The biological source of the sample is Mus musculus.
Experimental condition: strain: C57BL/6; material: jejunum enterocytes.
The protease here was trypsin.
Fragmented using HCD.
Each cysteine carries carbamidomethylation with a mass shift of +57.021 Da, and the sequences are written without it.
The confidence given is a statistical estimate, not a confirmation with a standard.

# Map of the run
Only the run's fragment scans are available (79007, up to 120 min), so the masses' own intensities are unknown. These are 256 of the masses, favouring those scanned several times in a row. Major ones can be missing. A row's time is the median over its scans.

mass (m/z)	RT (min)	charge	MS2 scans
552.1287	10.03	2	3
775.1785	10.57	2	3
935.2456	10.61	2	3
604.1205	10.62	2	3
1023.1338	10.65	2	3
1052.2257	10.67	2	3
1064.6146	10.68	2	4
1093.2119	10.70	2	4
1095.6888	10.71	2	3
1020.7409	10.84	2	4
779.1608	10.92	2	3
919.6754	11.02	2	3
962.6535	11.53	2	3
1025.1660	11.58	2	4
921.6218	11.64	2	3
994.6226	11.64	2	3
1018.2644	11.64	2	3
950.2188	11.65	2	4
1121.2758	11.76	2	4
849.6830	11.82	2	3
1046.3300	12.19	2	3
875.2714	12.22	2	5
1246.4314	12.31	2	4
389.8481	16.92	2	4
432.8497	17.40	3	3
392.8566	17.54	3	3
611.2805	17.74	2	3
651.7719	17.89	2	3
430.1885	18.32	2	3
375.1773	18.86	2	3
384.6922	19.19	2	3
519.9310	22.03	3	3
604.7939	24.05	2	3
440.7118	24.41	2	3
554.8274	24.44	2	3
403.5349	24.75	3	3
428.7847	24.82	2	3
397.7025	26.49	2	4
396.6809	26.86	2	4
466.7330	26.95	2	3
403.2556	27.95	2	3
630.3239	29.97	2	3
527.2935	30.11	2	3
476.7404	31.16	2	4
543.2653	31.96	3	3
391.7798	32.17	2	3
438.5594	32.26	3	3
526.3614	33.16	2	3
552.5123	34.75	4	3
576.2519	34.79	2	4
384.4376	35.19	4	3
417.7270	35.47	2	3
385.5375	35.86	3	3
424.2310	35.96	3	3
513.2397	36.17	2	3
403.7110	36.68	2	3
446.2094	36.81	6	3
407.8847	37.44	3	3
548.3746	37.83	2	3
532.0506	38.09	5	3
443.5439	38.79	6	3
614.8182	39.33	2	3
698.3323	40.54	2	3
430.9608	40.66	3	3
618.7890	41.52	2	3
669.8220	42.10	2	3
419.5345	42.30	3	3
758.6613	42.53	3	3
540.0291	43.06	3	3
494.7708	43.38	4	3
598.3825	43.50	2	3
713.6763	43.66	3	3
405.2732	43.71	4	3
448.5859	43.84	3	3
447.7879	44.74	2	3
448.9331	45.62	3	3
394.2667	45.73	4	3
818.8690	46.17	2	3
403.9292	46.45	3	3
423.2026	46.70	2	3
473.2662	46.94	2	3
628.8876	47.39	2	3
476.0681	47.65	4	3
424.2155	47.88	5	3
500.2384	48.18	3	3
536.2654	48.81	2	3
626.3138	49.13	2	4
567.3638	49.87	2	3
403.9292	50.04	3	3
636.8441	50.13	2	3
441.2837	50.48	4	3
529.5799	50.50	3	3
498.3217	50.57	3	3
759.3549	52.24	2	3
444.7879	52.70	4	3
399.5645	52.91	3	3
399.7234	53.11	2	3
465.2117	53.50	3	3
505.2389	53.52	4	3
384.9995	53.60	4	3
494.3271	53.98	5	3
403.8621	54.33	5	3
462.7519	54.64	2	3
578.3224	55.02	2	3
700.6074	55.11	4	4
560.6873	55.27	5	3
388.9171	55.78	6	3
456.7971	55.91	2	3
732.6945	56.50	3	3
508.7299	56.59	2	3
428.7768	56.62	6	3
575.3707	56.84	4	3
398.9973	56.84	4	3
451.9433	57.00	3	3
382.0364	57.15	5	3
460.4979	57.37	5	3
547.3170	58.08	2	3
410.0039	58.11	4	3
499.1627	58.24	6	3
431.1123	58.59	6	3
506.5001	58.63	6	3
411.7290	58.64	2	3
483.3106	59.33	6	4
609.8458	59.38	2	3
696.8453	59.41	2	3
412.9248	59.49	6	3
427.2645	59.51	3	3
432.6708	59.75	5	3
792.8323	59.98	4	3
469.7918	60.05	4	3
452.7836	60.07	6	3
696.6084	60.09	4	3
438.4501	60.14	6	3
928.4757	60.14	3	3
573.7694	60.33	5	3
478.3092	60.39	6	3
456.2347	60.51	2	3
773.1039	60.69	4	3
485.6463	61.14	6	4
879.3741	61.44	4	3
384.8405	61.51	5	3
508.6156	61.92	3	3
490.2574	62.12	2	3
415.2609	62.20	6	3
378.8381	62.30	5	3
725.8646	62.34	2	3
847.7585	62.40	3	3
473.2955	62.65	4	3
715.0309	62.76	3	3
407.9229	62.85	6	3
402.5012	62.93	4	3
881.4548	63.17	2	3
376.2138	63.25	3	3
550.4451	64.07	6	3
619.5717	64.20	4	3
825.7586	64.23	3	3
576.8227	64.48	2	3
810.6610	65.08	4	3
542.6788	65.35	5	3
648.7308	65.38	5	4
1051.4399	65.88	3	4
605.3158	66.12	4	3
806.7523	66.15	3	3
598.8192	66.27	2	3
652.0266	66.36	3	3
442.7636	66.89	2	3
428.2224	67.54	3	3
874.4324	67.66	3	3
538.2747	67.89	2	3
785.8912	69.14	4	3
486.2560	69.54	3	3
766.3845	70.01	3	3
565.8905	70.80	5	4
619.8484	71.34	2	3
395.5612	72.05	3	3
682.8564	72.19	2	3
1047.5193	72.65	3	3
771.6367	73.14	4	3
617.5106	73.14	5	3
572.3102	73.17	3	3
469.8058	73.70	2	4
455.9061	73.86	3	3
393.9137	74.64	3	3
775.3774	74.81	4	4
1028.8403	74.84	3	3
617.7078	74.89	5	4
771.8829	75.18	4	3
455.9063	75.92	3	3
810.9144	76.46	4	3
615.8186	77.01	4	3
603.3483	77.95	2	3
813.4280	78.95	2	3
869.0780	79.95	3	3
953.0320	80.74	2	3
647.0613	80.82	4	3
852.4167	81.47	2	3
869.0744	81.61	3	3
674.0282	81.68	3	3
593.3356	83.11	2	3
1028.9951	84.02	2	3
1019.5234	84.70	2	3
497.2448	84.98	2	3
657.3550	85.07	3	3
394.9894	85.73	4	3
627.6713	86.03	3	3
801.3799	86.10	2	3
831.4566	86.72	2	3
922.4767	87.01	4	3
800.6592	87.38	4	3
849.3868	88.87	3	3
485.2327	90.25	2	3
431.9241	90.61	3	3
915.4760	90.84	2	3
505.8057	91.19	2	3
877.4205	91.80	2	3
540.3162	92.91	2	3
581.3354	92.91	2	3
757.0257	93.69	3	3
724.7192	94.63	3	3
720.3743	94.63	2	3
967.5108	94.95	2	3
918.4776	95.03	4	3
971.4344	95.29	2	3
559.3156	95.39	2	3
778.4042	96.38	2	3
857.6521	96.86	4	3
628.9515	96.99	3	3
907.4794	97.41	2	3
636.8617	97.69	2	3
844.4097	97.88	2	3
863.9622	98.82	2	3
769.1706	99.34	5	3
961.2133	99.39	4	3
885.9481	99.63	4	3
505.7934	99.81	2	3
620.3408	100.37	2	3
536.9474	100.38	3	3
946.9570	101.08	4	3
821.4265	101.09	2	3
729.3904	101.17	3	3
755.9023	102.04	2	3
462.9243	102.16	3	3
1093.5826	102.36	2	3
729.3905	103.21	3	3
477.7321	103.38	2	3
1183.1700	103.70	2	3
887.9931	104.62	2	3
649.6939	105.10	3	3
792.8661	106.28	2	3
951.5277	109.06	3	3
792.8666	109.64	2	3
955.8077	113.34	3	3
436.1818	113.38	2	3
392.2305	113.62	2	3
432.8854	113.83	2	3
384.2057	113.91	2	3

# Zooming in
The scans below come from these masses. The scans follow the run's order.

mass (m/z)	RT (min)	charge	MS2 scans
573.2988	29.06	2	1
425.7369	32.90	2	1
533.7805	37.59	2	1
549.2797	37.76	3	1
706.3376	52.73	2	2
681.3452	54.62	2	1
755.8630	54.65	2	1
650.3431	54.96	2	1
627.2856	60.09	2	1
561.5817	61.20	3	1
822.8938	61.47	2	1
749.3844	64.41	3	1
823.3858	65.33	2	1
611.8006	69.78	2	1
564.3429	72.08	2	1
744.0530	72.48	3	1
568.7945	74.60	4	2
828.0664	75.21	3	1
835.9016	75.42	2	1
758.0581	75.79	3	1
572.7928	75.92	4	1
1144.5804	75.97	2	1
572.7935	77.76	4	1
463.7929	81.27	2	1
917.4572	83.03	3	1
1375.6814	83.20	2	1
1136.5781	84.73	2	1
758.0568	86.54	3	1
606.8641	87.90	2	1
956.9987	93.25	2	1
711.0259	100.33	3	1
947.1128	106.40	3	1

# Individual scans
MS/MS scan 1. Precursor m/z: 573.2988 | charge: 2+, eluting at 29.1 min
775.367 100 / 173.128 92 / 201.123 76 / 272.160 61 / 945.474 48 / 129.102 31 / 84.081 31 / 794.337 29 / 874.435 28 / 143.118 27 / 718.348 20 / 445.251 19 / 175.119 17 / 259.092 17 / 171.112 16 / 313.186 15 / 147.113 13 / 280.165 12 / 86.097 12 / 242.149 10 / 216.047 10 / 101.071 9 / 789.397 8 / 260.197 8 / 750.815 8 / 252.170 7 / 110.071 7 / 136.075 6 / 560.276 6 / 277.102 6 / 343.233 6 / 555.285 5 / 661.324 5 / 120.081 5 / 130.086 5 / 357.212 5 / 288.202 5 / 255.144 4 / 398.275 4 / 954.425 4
Suggested sequence: TVAVGGTDGNVR
Confidence: high
Explained peaks: 175.12 is y1, 445.25 is y4, 560.28 is y5, 661.32 is y6, 718.35 is y7, 775.37 is y8, 874.44 is y9, 945.47 is y10, 201.12 is b2, 272.16 is b3, 173.13 is a2, 143.12 is internal VA-CO, 171.11 is internal VA

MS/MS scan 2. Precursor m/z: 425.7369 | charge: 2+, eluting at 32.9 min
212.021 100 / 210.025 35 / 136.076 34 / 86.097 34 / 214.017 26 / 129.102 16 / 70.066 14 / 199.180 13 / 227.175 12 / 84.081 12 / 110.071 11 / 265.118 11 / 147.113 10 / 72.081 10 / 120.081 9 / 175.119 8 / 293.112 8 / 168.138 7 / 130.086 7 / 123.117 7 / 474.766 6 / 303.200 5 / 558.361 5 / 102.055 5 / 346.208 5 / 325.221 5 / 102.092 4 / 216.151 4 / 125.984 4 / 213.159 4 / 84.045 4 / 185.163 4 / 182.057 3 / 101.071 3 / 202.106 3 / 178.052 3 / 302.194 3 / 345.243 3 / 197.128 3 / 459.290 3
Suggested sequence: YEVLAQK
Confidence: high
Explained peaks: 147.11 is y1, 346.21 is y3, 459.29 is y4, 558.36 is y5, 293.11 is b2, 129.10 is y1-H2O, 130.09 is y1-NH3, 265.12 is a2, 72.08 is immonium V, 84.05 is immonium E-H2O, 84.08 is immonium K-NH3, 86.10 is immonium L/I, 101.07 is immonium Q, 102.06 is immonium E, 136.08 is immonium Y

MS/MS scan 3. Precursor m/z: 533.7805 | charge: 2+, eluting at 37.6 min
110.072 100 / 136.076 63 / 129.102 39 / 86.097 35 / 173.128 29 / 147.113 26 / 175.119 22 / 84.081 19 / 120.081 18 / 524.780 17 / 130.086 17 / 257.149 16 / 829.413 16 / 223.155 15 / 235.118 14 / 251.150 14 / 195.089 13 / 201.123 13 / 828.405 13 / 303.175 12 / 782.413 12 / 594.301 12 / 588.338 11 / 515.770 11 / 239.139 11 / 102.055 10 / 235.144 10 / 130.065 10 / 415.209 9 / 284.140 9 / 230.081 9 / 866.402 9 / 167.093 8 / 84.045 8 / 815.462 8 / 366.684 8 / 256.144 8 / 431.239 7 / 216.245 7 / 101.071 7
Suggested sequence: [Acetyl]-ELGHGALAEK
Confidence: very low
Explained peaks: 147.11 is y1, 588.34 is y6, 782.41 is y8, 129.10 is y1-H2O, 130.09 is y1-NH3, 257.15 is a2, 524.78 is p-H2O²⁺, 84.05 is immonium E-H2O, 84.08 is immonium K-NH3, 86.10 is immonium L/I, 102.06 is immonium E, 110.07 is immonium H

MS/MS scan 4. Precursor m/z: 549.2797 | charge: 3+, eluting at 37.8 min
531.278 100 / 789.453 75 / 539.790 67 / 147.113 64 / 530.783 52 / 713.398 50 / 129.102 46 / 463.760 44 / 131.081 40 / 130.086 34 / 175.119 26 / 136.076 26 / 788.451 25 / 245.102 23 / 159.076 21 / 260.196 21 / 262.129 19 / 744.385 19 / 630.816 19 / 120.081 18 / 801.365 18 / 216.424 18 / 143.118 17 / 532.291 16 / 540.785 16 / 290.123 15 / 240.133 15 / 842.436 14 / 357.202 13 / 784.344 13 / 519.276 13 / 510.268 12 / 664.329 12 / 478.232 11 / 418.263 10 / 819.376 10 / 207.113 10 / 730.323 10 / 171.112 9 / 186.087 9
Suggested sequence: SAGGISVSSHVVSPM[Oxidation]SK
Confidence: medium
Other candidates: SAGGISVSSHVVSP[Oxidation]MSK - very low
The doubt is over which residue is modified.
Explained peaks, assuming the first: 147.11 is y1, 478.23 is y4, 664.33 is y6, 630.82 is y12²⁺, 744.39 is y15²⁺, 159.08 is b2, 129.10 is y1-H2O, 130.09 is y1-NH3, 131.08 is a2, 186.09 is internal AGG

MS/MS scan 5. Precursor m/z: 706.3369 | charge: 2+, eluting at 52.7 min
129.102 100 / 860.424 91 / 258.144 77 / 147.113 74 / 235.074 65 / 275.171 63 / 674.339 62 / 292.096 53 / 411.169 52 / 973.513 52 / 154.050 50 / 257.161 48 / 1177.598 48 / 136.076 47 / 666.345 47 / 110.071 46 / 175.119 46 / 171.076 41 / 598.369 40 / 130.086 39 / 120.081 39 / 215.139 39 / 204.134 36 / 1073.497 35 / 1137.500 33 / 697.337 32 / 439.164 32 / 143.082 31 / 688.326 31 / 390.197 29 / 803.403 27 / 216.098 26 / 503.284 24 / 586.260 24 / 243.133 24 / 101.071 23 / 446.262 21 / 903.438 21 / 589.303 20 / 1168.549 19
Suggested sequence: SM[Oxidation]GFIGHYLDQK
Confidence: high
Explained peaks: 147.11 is y1, 275.17 is y2, 390.20 is y3, 503.28 is y4, 666.35 is y5, 803.40 is y6, 860.42 is y7, 973.51 is y8, 1177.60 is y10, 589.30 is y10²⁺, 235.07 is b2, 292.10 is b3, 439.16 is b4, 1137.50 is b10, 129.10 is y1-H2O, 130.09 is y1-NH3, 257.16 is y2-H2O, 258.14 is y2-NH3, 171.08 is b2-CH4SO, 1073.50 is b10-CH4SO, 411.17 is a4, 674.34 is p-CH4SO²⁺, 697.34 is p-H2O²⁺, 101.07 is immonium Q, 110.07 is immonium H, 120.08 is immonium F, 136.08 is immonium Y

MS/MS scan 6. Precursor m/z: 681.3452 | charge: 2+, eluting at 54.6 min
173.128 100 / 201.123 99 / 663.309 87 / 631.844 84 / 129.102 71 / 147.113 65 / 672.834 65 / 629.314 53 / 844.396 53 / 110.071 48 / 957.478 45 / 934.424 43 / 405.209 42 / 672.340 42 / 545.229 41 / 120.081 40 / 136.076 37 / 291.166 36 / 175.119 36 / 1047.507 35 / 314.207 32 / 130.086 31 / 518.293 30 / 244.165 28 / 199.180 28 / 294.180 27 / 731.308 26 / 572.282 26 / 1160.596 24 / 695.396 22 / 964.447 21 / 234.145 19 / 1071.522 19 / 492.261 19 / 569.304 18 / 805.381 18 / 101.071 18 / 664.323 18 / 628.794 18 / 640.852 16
Suggested sequence: [Acetyl]-RSGSDWILNGSK
Confidence: medium
Explained peaks: 147.11 is y1, 234.15 is y2, 291.17 is y3, 405.21 is y4, 518.29 is y5, 545.23 is b5, 731.31 is b6, 844.40 is b7, 957.48 is b8, 1071.52 is b9, 129.10 is y1-H2O, 130.09 is y1-NH3, 672.34 is p-H2O²⁺, 672.83 is p-NH3²⁺

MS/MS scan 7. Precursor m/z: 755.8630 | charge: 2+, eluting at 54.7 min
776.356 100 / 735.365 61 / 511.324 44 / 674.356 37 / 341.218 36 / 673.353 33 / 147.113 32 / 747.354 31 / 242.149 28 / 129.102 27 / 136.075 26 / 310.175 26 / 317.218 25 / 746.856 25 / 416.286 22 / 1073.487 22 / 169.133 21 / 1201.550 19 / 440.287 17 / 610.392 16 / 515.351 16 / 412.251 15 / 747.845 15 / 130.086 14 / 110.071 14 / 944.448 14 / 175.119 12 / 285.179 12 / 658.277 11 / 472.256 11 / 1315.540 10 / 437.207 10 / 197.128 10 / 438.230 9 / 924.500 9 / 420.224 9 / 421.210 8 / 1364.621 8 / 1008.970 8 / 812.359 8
Suggested sequence: no peptide assigned

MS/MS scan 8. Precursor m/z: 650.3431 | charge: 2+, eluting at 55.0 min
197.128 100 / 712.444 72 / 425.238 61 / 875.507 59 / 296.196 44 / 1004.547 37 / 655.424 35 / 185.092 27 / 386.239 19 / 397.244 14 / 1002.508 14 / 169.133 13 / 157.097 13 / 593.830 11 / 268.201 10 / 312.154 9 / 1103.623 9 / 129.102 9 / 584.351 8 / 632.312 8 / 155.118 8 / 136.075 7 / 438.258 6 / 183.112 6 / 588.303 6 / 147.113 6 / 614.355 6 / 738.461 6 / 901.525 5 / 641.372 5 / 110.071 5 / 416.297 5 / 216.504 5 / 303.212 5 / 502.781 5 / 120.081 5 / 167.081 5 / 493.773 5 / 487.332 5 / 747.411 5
Suggested sequence: [Acetyl]-AAISDSVVEPAAK
Confidence: very low
Explained peaks: 147.11 is y1, 386.24 is y4, 614.36 is y6, 1002.51 is y10, 185.09 is b2, 129.10 is y1-H2O, 167.08 is b2-H2O, 157.10 is a2

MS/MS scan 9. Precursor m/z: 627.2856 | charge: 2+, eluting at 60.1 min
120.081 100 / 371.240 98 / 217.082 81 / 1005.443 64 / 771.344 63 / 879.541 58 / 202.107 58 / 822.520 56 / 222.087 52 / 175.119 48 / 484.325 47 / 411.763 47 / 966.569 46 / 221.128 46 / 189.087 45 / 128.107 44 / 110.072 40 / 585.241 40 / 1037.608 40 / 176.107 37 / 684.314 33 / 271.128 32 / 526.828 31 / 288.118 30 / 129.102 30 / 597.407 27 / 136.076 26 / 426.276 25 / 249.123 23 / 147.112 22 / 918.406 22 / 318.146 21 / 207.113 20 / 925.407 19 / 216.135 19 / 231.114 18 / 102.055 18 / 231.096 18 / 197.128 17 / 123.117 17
Suggested sequence: FTSFSVYCSR
Confidence: high
Explained peaks: 175.12 is y1, 585.24 is y4, 684.31 is y5, 771.34 is y6, 918.41 is y7, 1005.44 is y8, 249.12 is b2, 231.11 is b2-H2O, 318.15 is b3-H2O, 221.13 is a2, 120.08 is immonium F, 136.08 is immonium Y
Looks chimeric with: SEASGPQLLPVR [z=2] - 217.08 is b2, 288.12 is b3, 371.24 is y3, 484.33 is y4, 597.41 is y5, 822.52 is y7, 879.54 is y8, 966.57 is y9, 1037.61 is y10

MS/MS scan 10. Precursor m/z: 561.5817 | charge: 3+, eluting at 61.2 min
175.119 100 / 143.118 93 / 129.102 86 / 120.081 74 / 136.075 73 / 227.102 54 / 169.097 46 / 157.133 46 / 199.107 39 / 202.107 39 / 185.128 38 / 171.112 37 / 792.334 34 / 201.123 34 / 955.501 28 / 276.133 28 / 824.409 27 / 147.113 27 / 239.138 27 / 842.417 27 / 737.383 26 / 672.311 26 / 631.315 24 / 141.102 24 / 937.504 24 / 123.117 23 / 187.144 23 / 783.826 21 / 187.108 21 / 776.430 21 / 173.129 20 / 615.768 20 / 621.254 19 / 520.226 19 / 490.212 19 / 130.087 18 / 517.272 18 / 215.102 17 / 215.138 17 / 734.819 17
Suggested sequence: VDNLSDEGALNINDR, carrying a calcium ion in place of two protons (+37.947 Da) at an undetermined site
Confidence: fairly high
Explained peaks: 175.12 is y1, 517.27 is y4, 631.32 is y5, 520.23 is y9²⁺, 621.25 is y11²⁺, 734.82 is y13²⁺, 490.21 is y13³⁺, 792.33 is y14²⁺, 215.10 is b2, 783.83 is y14-NH3²⁺, 187.11 is a2

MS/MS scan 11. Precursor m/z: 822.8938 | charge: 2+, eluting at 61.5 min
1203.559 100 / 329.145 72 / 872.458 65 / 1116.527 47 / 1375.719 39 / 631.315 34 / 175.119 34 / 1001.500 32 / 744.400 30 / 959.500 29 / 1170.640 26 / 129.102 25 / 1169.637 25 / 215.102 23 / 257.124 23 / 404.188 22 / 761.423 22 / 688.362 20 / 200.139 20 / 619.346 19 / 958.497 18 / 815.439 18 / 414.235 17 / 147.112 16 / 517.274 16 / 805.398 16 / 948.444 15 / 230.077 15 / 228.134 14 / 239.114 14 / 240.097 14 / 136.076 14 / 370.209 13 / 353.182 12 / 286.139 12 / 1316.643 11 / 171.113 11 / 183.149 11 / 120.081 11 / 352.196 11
Relative to scan 10, the neutral mass is about 37.95 Da lighter. The peaks in common include that scan's b2, y1, y4 and y5.
Suggested sequence: VDNLSDEGALNINDR
Confidence: high
Explained peaks: 175.12 is y1, 404.19 is y3, 517.27 is y4, 631.32 is y5, 744.40 is y6, 815.44 is y7, 872.46 is y8, 1001.50 is y9, 1116.53 is y10, 1203.56 is y11, 1316.64 is y12, 215.10 is b2, 329.15 is b3, 200.14 is internal NL-CO, 228.13 is internal NL, 230.08 is internal DN

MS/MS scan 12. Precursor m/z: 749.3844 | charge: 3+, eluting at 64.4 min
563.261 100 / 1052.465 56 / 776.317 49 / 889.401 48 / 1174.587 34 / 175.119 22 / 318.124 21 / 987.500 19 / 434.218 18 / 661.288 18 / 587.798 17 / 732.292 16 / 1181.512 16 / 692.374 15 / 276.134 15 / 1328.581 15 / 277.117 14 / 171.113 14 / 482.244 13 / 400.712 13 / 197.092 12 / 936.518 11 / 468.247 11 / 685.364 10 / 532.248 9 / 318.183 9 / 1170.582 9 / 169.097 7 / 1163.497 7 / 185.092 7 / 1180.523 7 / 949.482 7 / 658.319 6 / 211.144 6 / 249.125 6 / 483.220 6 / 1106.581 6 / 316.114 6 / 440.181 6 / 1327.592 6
Suggested sequence: LGHNQLHYLSM[Oxidation]GGLQISSFK
Confidence: fairly high
Explained peaks: 468.25 is y4, 936.52 is y9, 1170.58 is y11, 171.11 is b2, 400.71 is b7²⁺, 482.24 is b8²⁺, 1106.58 is y11-CH4SO
Looks chimeric with: AVFQYIDENQDR [z=2] - 175.12 is y1, 318.18 is b3, 532.25 is y4, 661.29 is y5, 776.32 is y6, 889.40 is y7, 1052.47 is y8, 1180.52 is y9, 1327.59 is y10

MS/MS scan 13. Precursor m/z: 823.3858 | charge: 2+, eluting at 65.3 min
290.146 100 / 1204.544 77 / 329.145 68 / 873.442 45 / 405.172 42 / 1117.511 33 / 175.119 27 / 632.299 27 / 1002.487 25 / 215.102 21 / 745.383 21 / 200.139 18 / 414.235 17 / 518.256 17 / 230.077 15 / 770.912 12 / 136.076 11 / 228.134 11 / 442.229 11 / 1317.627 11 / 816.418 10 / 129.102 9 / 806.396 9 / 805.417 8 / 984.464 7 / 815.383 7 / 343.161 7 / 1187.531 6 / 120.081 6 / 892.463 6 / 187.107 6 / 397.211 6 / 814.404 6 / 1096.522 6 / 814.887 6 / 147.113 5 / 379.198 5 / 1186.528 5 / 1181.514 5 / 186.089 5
Relative to scan 11, this peptide measures about 0.98 Da heavier. The peaks in common include scan 11's b2, b3 and y1. Shifted by that mass: scan 11's y3 to 405.17, y4 to 518.26, y5 to 632.30, y6 to 745.38, y7 to 816.42.
Suggested sequence: VDNLSDEGALNIN[Deamidated]DR
Confidence: high
Explained peaks: 175.12 is y1, 290.15 is y2, 405.17 is y3, 518.26 is y4, 632.30 is y5, 745.38 is y6, 816.42 is y7, 873.44 is y8, 1002.49 is y9, 1117.51 is y10, 1204.54 is y11, 1317.63 is y12, 215.10 is b2, 329.15 is b3, 442.23 is b4, 984.46 is y9-H2O, 1186.53 is y11-H2O, 187.11 is a2, 414.24 is a4, 200.14 is internal NL-CO, 228.13 is internal NL, 230.08 is internal DN, 343.16 is internal DNL, 1187.53 is y11-H2O M+1

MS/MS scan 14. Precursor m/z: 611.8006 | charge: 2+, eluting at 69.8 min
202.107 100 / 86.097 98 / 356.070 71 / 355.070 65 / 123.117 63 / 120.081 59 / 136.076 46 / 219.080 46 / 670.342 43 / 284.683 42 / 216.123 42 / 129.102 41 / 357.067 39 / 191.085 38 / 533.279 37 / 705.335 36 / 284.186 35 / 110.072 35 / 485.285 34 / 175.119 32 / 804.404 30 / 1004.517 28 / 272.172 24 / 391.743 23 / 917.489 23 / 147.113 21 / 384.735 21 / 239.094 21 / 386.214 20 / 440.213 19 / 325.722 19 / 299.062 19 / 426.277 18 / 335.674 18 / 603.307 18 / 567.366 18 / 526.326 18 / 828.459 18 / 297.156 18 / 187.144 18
Suggested sequence: M[Oxidation]ASLVYYGFR
Confidence: high
Explained peaks: 175.12 is y1, 705.34 is y5, 804.40 is y6, 917.49 is y7, 1004.52 is y8, 219.08 is b2, 191.09 is a2, 86.10 is immonium L/I, 120.08 is immonium F, 136.08 is immonium Y

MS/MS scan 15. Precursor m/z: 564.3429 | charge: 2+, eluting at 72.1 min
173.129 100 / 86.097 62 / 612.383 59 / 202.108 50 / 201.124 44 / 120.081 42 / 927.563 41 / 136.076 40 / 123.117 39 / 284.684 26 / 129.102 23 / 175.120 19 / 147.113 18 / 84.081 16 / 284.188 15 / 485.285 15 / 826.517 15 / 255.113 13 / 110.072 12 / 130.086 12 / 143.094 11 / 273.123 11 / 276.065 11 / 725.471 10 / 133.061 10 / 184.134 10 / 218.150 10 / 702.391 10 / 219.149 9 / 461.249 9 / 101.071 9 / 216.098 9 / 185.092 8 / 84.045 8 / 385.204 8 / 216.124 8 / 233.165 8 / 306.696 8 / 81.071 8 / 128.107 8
Suggested sequence: TVTTLPNILR
Confidence: high
Explained peaks: 175.12 is y1, 612.38 is y5, 306.70 is y5²⁺, 725.47 is y6, 826.52 is y7, 927.56 is y8, 201.12 is b2, 385.20 is b4-H2O, 173.13 is a2, 86.10 is immonium L/I

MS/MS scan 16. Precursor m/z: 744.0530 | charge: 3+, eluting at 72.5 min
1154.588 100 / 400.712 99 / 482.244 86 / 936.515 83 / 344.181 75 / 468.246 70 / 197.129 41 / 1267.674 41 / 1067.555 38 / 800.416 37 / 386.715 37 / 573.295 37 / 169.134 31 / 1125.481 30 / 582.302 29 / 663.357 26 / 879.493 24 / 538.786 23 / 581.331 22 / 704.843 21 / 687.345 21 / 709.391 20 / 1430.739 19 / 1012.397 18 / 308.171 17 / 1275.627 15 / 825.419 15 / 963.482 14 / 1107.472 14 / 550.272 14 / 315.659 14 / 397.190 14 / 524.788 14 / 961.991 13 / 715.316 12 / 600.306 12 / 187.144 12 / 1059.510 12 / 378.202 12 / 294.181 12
Against scan 12, this peptide measures about 15.99 Da lighter. Recurring here: that scan's b7²⁺, b8²⁺, y4 and y9. Shifted by that mass: scan 12's y11 to 1154.59.
Suggested sequence: LGHNQLHYLSMGGLQISSFK
Confidence: high
Explained peaks: 294.18 is y2, 468.25 is y4, 581.33 is y5, 709.39 is y6, 879.49 is y8, 936.52 is y9, 1067.56 is y10, 1154.59 is y11, 1267.67 is y12, 1430.74 is y13, 961.99 is y17²⁺, 308.17 is b3, 550.27 is b5, 663.36 is b6, 800.42 is b7, 400.71 is b7²⁺, 963.48 is b8, 482.24 is b8²⁺, 538.79 is b9²⁺, 582.30 is b10²⁺, 704.84 is b13²⁺, 825.42 is b15²⁺, 573.30 is b10-H2O²⁺

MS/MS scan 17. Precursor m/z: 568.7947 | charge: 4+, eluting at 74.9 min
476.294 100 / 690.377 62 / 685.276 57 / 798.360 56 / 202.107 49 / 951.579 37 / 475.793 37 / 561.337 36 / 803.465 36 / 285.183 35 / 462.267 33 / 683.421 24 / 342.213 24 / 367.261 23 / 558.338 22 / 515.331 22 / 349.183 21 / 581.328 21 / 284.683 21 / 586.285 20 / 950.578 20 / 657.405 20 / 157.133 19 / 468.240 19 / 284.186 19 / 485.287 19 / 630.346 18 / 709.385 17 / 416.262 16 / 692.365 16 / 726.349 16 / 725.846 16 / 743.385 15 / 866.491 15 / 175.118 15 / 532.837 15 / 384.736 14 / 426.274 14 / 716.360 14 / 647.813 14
Suggested sequence: unassigned

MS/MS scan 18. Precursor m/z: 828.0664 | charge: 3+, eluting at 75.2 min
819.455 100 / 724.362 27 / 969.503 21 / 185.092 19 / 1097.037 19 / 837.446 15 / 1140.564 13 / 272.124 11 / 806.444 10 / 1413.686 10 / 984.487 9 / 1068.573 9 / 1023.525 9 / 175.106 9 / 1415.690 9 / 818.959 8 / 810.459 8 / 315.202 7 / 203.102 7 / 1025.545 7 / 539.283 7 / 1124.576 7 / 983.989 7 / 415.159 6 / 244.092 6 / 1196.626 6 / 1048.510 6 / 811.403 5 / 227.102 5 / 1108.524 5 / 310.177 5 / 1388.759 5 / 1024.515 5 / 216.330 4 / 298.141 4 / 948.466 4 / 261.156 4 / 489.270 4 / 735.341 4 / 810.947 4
Suggested sequence: TTSPEALETHGSFTWLGQTQYK
Confidence: high
Explained peaks: 310.18 is y2, 539.28 is y4, 724.36 is y6, 837.45 is y7, 1023.53 is y8, 1124.58 is y9, 1415.69 is y12, 948.47 is y16²⁺, 983.99 is y17²⁺, 1048.51 is y18²⁺, 1097.04 is y19²⁺, 1140.56 is y20²⁺, 203.10 is b2, 185.09 is b2-H2O, 272.12 is b3-H2O, 175.11 is a2, 298.14 is internal PEA, 984.49 is y17²⁺ M+1
Looks chimeric with: NEGCQVYGFLEVNK [z=2] - 244.09 is b2, 261.16 is y2, 489.27 is y4, 806.44 is y7, 969.50 is y8, 1068.57 is y9, 1196.63 is y10, 1413.69 is y12

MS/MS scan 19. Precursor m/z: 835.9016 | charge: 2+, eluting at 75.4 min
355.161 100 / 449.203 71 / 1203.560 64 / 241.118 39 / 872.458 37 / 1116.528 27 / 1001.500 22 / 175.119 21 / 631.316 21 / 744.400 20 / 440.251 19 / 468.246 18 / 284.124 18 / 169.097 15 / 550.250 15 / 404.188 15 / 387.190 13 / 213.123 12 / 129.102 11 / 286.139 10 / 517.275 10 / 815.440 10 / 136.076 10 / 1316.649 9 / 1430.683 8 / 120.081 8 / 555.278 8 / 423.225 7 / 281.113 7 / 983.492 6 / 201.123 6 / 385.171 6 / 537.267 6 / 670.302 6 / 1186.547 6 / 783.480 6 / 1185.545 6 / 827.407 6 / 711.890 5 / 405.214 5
Against scan 11, the neutral mass is about 26.02 Da heavier. Recurring here: that scan's y5, y6, y7, y8, y9, y10, y11 and y12. Shifted by that mass: that scan's b2 to 241.12, b3 to 355.16.
Suggested sequence: [Delta:H(2)C(2)]-VDNLSDEGALNINDR
Confidence: fairly high
Explained peaks: 175.12 is y1, 404.19 is y3, 517.28 is y4, 631.32 is y5, 744.40 is y6, 815.44 is y7, 872.46 is y8, 1001.50 is y9, 1116.53 is y10, 1203.56 is y11, 1316.65 is y12, 1430.68 is y13, 241.12 is b2, 355.16 is b3, 468.25 is b4, 555.28 is b5, 670.30 is b6, 983.49 is y9-H2O, 550.25 is y10-NH3²⁺, 1185.55 is y11-H2O, 537.27 is b5-H2O, 213.12 is a2, 440.25 is a4, 201.12 is internal LS, 1186.55 is y11-H2O M+1

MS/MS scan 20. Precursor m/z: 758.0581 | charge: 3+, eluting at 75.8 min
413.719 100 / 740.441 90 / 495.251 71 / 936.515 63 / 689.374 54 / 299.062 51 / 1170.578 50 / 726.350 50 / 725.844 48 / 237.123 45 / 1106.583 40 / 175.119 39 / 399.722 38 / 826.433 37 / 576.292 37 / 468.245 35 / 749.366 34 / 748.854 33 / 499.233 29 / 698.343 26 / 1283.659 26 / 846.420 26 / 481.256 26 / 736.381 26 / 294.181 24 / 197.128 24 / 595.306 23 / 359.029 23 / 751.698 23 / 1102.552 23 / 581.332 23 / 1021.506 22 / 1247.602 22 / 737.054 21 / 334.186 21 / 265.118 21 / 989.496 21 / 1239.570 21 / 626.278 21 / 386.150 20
Relative to scan 12, this peptide measures about 26.02 Da heavier. The peaks in common include that scan's y4, y9 and y11. Moved by the same mass, divided by the ion's charge: scan 12's b2 to 197.13, b7²⁺ to 413.72, b8²⁺ to 495.25.
Suggested sequence: [Delta:H(2)C(2)]-LGHNQLHYLSM[Oxidation]GGLQISSFK
Confidence: fairly high
Explained peaks: 294.18 is y2, 468.25 is y4, 581.33 is y5, 936.52 is y9, 1170.58 is y11, 1283.66 is y12, 197.13 is b2, 334.19 is b3, 576.29 is b5, 689.37 is b6, 826.43 is b7, 413.72 is b7²⁺, 989.50 is b8, 495.25 is b8²⁺, 595.31 is b10²⁺, 725.84 is b13²⁺, 846.42 is b15²⁺, 1106.58 is y11-CH4SO, 726.35 is b13²⁺ M+1

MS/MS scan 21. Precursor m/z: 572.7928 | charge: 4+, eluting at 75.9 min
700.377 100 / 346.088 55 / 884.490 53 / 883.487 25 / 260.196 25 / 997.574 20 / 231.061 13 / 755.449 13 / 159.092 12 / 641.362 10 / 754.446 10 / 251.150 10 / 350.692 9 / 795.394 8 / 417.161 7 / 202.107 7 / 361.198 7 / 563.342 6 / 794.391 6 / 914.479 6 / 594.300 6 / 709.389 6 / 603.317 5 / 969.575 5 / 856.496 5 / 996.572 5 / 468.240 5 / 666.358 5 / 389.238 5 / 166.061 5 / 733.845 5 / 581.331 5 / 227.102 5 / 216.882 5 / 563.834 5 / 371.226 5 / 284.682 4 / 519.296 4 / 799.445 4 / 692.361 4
Suggested sequence: unassigned

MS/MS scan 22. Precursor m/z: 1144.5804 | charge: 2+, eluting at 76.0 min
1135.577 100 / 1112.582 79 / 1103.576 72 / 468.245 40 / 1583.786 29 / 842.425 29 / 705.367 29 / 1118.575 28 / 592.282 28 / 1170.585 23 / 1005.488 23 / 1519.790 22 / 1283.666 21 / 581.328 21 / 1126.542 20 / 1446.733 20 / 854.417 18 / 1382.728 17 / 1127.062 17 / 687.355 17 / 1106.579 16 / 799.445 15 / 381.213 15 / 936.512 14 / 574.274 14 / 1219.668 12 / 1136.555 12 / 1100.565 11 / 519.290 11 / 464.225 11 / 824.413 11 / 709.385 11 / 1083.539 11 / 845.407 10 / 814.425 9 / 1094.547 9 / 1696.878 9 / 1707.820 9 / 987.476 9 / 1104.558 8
Compared with scan 12, this peptide measures about 42.01 Da heavier. The peaks in common include scan 12's y4, y9 and y11.
Suggested sequence: [Acetyl]-LGHNQLHYLSM[Oxidation]GGLQISSFK
Confidence: low
Explained peaks: 381.21 is y3, 468.25 is y4, 581.33 is y5, 709.39 is y6, 936.51 is y9, 1083.54 is y10, 1170.59 is y11, 1283.67 is y12, 1446.73 is y13, 1583.79 is y14, 1696.88 is y15, 464.23 is b4, 592.28 is b5, 705.37 is b6, 842.43 is b7, 1005.49 is b8, 1118.58 is b9, 1707.82 is b15, 854.42 is b15²⁺, 1106.58 is y11-CH4SO, 1219.67 is y12-CH4SO, 1382.73 is y13-CH4SO, 1519.79 is y14-CH4SO, 574.27 is b5-H2O, 687.36 is b6-H2O, 824.41 is b7-H2O, 987.48 is b8-H2O, 1100.57 is b9-H2O, 845.41 is b15-H2O²⁺, 814.43 is a7, 1112.58 is p-CH4SO²⁺, 1135.58 is p-H2O²⁺

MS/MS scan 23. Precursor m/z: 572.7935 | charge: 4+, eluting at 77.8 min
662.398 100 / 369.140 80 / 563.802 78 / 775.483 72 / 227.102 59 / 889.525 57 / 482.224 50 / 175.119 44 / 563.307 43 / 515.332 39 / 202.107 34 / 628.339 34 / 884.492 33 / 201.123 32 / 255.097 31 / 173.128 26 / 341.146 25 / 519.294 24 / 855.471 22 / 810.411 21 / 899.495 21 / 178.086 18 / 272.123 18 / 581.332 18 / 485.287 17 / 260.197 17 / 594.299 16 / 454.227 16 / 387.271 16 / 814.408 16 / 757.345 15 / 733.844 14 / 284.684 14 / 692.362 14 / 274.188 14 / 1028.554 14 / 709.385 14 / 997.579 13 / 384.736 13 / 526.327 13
Suggested sequence: none found

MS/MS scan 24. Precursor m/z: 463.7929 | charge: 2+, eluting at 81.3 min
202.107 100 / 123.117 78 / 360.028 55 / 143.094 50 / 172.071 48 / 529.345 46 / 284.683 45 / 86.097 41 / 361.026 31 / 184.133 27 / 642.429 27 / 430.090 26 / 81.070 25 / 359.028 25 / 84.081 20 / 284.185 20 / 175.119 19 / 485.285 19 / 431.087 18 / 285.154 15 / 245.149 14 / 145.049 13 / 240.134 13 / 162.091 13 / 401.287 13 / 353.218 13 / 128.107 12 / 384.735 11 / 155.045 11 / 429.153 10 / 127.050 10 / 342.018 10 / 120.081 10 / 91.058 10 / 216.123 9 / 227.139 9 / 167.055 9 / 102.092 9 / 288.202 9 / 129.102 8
Suggested sequence: GNLLQLLR
Confidence: high
Explained peaks: 175.12 is y1, 288.20 is y2, 401.29 is y3, 529.35 is y4, 642.43 is y5, 172.07 is b2, 285.15 is b3, 155.05 is b2-NH3, 86.10 is immonium L/I

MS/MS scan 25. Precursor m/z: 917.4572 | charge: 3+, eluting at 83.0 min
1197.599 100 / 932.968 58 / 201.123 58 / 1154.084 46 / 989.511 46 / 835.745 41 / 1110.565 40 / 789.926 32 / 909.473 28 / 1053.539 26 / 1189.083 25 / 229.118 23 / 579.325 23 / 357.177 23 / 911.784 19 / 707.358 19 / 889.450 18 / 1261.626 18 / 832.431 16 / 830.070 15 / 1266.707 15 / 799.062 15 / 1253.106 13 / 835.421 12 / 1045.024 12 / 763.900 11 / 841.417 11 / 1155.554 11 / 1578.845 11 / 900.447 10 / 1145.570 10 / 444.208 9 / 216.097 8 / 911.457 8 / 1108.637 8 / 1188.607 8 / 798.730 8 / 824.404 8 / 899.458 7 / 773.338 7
Suggested sequence: DLQSSNQLSNHISSLFREDQIYR
Confidence: high
Explained peaks: 579.33 is y4, 707.36 is y11²⁺, 763.90 is y12²⁺, 832.43 is y13²⁺, 889.45 is y14²⁺, 932.97 is y15²⁺, 989.51 is y16²⁺, 1053.54 is y17²⁺, 1110.57 is y18²⁺, 1154.08 is y19²⁺, 1197.60 is y20²⁺, 798.73 is y20³⁺, 1261.63 is y21²⁺, 841.42 is y21³⁺, 229.12 is b2, 357.18 is b3, 444.21 is b4, 773.34 is b7, 1045.02 is y17-NH3²⁺, 1145.57 is y19-NH3²⁺, 1189.08 is y20-NH3²⁺, 1253.11 is y21-NH3²⁺, 201.12 is a2, 911.46 is p-H2O³⁺, 911.78 is p-NH3³⁺, 216.10 is internal QS, 799.06 is y20³⁺ M+1

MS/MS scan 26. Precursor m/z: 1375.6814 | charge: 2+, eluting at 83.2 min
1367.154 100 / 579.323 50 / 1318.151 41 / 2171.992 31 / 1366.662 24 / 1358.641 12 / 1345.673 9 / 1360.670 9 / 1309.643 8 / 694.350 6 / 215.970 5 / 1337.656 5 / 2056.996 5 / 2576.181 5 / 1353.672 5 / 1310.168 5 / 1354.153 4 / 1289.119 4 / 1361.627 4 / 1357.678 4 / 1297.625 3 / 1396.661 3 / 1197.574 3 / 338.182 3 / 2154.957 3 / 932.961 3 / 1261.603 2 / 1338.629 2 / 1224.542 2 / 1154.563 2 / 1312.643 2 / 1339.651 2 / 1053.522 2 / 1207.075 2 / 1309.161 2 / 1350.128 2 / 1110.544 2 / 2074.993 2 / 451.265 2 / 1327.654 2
The same neutral mass as scan 25, in a different charge state and at about the same time. Shared peaks include that scan's y4, y15²⁺, y17²⁺, y18²⁺, y20²⁺ and y21²⁺.
Suggested sequence: DLQSSNQLSNHISSLFREDQIYR
Confidence: high
Explained peaks: 338.18 is y2, 451.27 is y3, 579.32 is y4, 694.35 is y5, 932.96 is y15²⁺, 1053.52 is y17²⁺, 1110.54 is y18²⁺, 1197.57 is y20²⁺, 1261.60 is y21²⁺, 1318.15 is y22²⁺, 1224.54 is b11, 1337.66 is b12, 2057.00 is b18, 2171.99 is b19, 1207.08 is b21²⁺, 2576.18 is b22, 1309.64 is y10-NH3, 1396.66 is y11-NH3, 1309.16 is y22-H2O²⁺, 2154.96 is b19-NH3, 1366.66 is p-H2O²⁺, 1367.15 is p-NH3²⁺

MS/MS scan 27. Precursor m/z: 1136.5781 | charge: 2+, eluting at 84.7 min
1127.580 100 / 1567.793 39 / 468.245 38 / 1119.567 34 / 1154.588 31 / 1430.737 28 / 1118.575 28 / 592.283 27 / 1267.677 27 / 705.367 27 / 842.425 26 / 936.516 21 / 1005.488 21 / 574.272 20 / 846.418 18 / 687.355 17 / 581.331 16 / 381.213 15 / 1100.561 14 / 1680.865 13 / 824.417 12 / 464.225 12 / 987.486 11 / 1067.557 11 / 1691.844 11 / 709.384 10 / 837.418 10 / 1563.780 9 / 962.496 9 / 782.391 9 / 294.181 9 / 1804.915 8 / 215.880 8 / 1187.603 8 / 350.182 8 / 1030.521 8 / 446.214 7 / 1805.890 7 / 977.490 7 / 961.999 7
Against scan 16, the neutral mass is about 42.00 Da heavier. Shared peaks include scan 16's y5, y6, y9, y10, y11, y12, y13 and y17²⁺. Shifted by that mass: that scan's b3 to 350.18, b5 to 592.28, b6 to 705.37, b7 to 842.43, b8 to 1005.49.
Suggested sequence: [Acetyl]-LGHNQLHYLSMGGLQISSFK
Confidence: fairly high
Explained peaks: 294.18 is y2, 381.21 is y3, 468.25 is y4, 581.33 is y5, 709.38 is y6, 936.52 is y9, 1067.56 is y10, 1154.59 is y11, 1267.68 is y12, 1430.74 is y13, 1567.79 is y14, 1680.87 is y15, 962.00 is y17²⁺, 1030.52 is y18²⁺, 350.18 is b3, 464.23 is b4, 592.28 is b5, 705.37 is b6, 842.43 is b7, 1005.49 is b8, 1118.58 is b9, 1563.78 is b14, 782.39 is b14²⁺, 1691.84 is b15, 846.42 is b15²⁺, 1804.92 is b16, 446.21 is b4-H2O, 574.27 is b5-H2O, 687.36 is b6-H2O, 824.42 is b7-H2O, 987.49 is b8-H2O, 1100.56 is b9-H2O, 1187.60 is b10-H2O, 837.42 is b15-H2O²⁺, 977.49 is a8, 1127.58 is p-H2O²⁺, 962.50 is y17²⁺ M+1

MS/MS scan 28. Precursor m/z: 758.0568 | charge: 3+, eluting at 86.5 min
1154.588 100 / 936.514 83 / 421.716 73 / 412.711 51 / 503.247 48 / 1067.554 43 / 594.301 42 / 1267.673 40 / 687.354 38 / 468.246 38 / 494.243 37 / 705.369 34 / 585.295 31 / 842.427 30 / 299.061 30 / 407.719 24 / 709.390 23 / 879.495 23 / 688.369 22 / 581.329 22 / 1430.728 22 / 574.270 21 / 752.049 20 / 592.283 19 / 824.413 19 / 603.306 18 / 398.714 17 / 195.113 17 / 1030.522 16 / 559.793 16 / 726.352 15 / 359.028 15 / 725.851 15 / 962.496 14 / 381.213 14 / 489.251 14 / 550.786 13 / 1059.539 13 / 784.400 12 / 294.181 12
Same neutral mass as scan 27, in a different charge state, but 2 min later. The peaks in common include that scan's y5, y6, y9, y10, y11, y12, y13 and y18²⁺.
Suggested sequence: [Acetyl]-LGHNQLHYLSMGGLQISSFK
Confidence: low
Explained peaks: 294.18 is y2, 381.21 is y3, 468.25 is y4, 581.33 is y5, 709.39 is y6, 879.50 is y8, 936.51 is y9, 1067.55 is y10, 1154.59 is y11, 1267.67 is y12, 1430.73 is y13, 784.40 is y14²⁺, 1030.52 is y18²⁺, 592.28 is b5, 705.37 is b6, 842.43 is b7, 421.72 is b7²⁺, 503.25 is b8²⁺, 559.79 is b9²⁺, 603.31 is b10²⁺, 725.85 is b13²⁺, 195.11 is b2-H2O, 574.27 is b5-H2O, 687.35 is b6-H2O, 824.41 is b7-H2O, 412.71 is b7-H2O²⁺, 494.24 is b8-H2O²⁺, 550.79 is b9-H2O²⁺, 594.30 is b10-H2O²⁺, 752.05 is p-H2O³⁺, 726.35 is b13²⁺ M+1

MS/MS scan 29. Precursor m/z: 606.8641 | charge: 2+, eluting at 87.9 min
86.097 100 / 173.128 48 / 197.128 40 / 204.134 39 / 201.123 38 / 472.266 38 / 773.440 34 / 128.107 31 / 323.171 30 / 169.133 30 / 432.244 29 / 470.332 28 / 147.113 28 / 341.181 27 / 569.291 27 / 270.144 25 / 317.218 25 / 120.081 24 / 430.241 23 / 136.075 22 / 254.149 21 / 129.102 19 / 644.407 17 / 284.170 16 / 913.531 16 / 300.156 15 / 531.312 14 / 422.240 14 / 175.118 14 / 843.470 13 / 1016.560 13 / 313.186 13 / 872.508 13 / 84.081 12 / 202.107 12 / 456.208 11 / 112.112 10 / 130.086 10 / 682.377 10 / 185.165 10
Suggested sequence: SLVDNTLPLLK
Confidence: fairly high
Explained peaks: 147.11 is y1, 470.33 is y4, 913.53 is y8, 201.12 is b2, 129.10 is y1-H2O, 130.09 is y1-NH3, 173.13 is a2, 84.08 is immonium K-NH3, 86.10 is immonium L/I

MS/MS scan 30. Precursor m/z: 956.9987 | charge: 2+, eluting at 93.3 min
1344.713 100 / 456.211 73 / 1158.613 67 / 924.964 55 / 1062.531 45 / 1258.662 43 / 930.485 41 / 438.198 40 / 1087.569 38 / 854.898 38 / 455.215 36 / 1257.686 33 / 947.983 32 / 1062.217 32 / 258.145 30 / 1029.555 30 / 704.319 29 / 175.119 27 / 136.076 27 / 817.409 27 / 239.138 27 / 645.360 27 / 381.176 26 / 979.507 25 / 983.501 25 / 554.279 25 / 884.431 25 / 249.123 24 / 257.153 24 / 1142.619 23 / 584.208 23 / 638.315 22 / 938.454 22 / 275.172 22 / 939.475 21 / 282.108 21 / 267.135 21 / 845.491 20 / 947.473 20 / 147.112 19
Suggested sequence: K[Acetyl]EQDDLLVLLADQDQK
Confidence: very low
Other candidates: [Acetyl]-KEQDDLLVLLADQDQK - very low
The doubt is over which residue is modified.
Explained peaks, assuming the first: 147.11 is y1, 275.17 is y2, 704.32 is y6, 817.41 is y7, 930.49 is y8, 1029.56 is y9, 884.43 is b7, 983.50 is b8, 258.15 is y2-NH3, 947.98 is p-H2O²⁺

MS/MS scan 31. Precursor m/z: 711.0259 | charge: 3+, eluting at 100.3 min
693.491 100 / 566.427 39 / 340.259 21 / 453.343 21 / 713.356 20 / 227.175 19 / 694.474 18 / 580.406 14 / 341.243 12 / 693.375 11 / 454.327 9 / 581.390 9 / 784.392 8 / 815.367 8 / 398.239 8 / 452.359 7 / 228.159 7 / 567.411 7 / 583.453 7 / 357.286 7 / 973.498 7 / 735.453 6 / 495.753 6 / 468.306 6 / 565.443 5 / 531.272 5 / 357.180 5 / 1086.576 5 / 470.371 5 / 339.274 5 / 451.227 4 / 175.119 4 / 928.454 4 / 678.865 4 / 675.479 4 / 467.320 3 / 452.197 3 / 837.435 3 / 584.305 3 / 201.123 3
Suggested sequence: [Acetyl]-SHGNPLLSAAAAALCAGEPGPK
Confidence: very low
Explained peaks: 398.24 is y4, 584.31 is y6, 815.37 is y8, 928.45 is y9, 495.75 is b10²⁺, 531.27 is b11²⁺, 451.23 is b9-H2O²⁺

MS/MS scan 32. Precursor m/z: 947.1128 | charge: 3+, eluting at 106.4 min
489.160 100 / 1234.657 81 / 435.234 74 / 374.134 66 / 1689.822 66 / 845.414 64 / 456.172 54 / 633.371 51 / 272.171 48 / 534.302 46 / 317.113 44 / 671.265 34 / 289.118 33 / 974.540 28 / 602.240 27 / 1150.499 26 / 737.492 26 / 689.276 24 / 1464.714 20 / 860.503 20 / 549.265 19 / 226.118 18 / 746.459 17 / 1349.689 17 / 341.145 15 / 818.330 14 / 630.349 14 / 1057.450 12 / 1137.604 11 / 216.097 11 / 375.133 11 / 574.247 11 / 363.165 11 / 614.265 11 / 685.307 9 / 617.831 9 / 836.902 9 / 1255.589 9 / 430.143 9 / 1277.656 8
Suggested sequence: unidentified

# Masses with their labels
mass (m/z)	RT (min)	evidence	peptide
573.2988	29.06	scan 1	TVAVGGTDGNVR
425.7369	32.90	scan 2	YEVLAQK
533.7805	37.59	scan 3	[Acetyl]-ELGHGALAEK (only a guess)
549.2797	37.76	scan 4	SAGGISVSSHVVSPM[Oxidation]SK (uncertain)
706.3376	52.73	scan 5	SM[Oxidation]GFIGHYLDQK
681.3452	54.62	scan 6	[Acetyl]-RSGSDWILNGSK (uncertain)
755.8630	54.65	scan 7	unknown
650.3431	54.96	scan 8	[Acetyl]-AAISDSVVEPAAK (only a guess)
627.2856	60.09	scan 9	FTSFSVYCSR
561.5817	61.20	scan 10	VDNLSDEGALNINDR and a calcium ion in place of two protons (+37.947 Da), position not fixed by the fragments
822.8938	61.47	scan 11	VDNLSDEGALNINDR
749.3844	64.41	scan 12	LGHNQLHYLSM[Oxidation]GGLQISSFK
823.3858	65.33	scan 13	VDNLSDEGALNIN[Deamidated]DR
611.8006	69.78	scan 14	M[Oxidation]ASLVYYGFR
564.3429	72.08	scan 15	TVTTLPNILR
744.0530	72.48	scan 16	LGHNQLHYLSMGGLQISSFK
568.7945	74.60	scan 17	unknown
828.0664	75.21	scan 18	TTSPEALETHGSFTWLGQTQYK
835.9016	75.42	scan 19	[Delta:H(2)C(2)]-VDNLSDEGALNINDR
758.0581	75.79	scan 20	[Delta:H(2)C(2)]-LGHNQLHYLSM[Oxidation]GGLQISSFK
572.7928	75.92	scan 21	unknown
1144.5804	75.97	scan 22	[Acetyl]-LGHNQLHYLSM[Oxidation]GGLQISSFK (uncertain)
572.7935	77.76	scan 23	unknown
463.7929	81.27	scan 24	GNLLQLLR
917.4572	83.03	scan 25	DLQSSNQLSNHISSLFREDQIYR
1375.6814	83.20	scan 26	DLQSSNQLSNHISSLFREDQIYR
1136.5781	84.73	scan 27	[Acetyl]-LGHNQLHYLSMGGLQISSFK
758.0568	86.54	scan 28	[Acetyl]-LGHNQLHYLSMGGLQISSFK (uncertain)
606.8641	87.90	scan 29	SLVDNTLPLLK
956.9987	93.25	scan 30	K[Acetyl]EQDDLLVLLADQDQK (only a guess)
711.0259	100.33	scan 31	[Acetyl]-SHGNPLLSAAAAALCAGEPGPK (only a guess)
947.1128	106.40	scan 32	unknown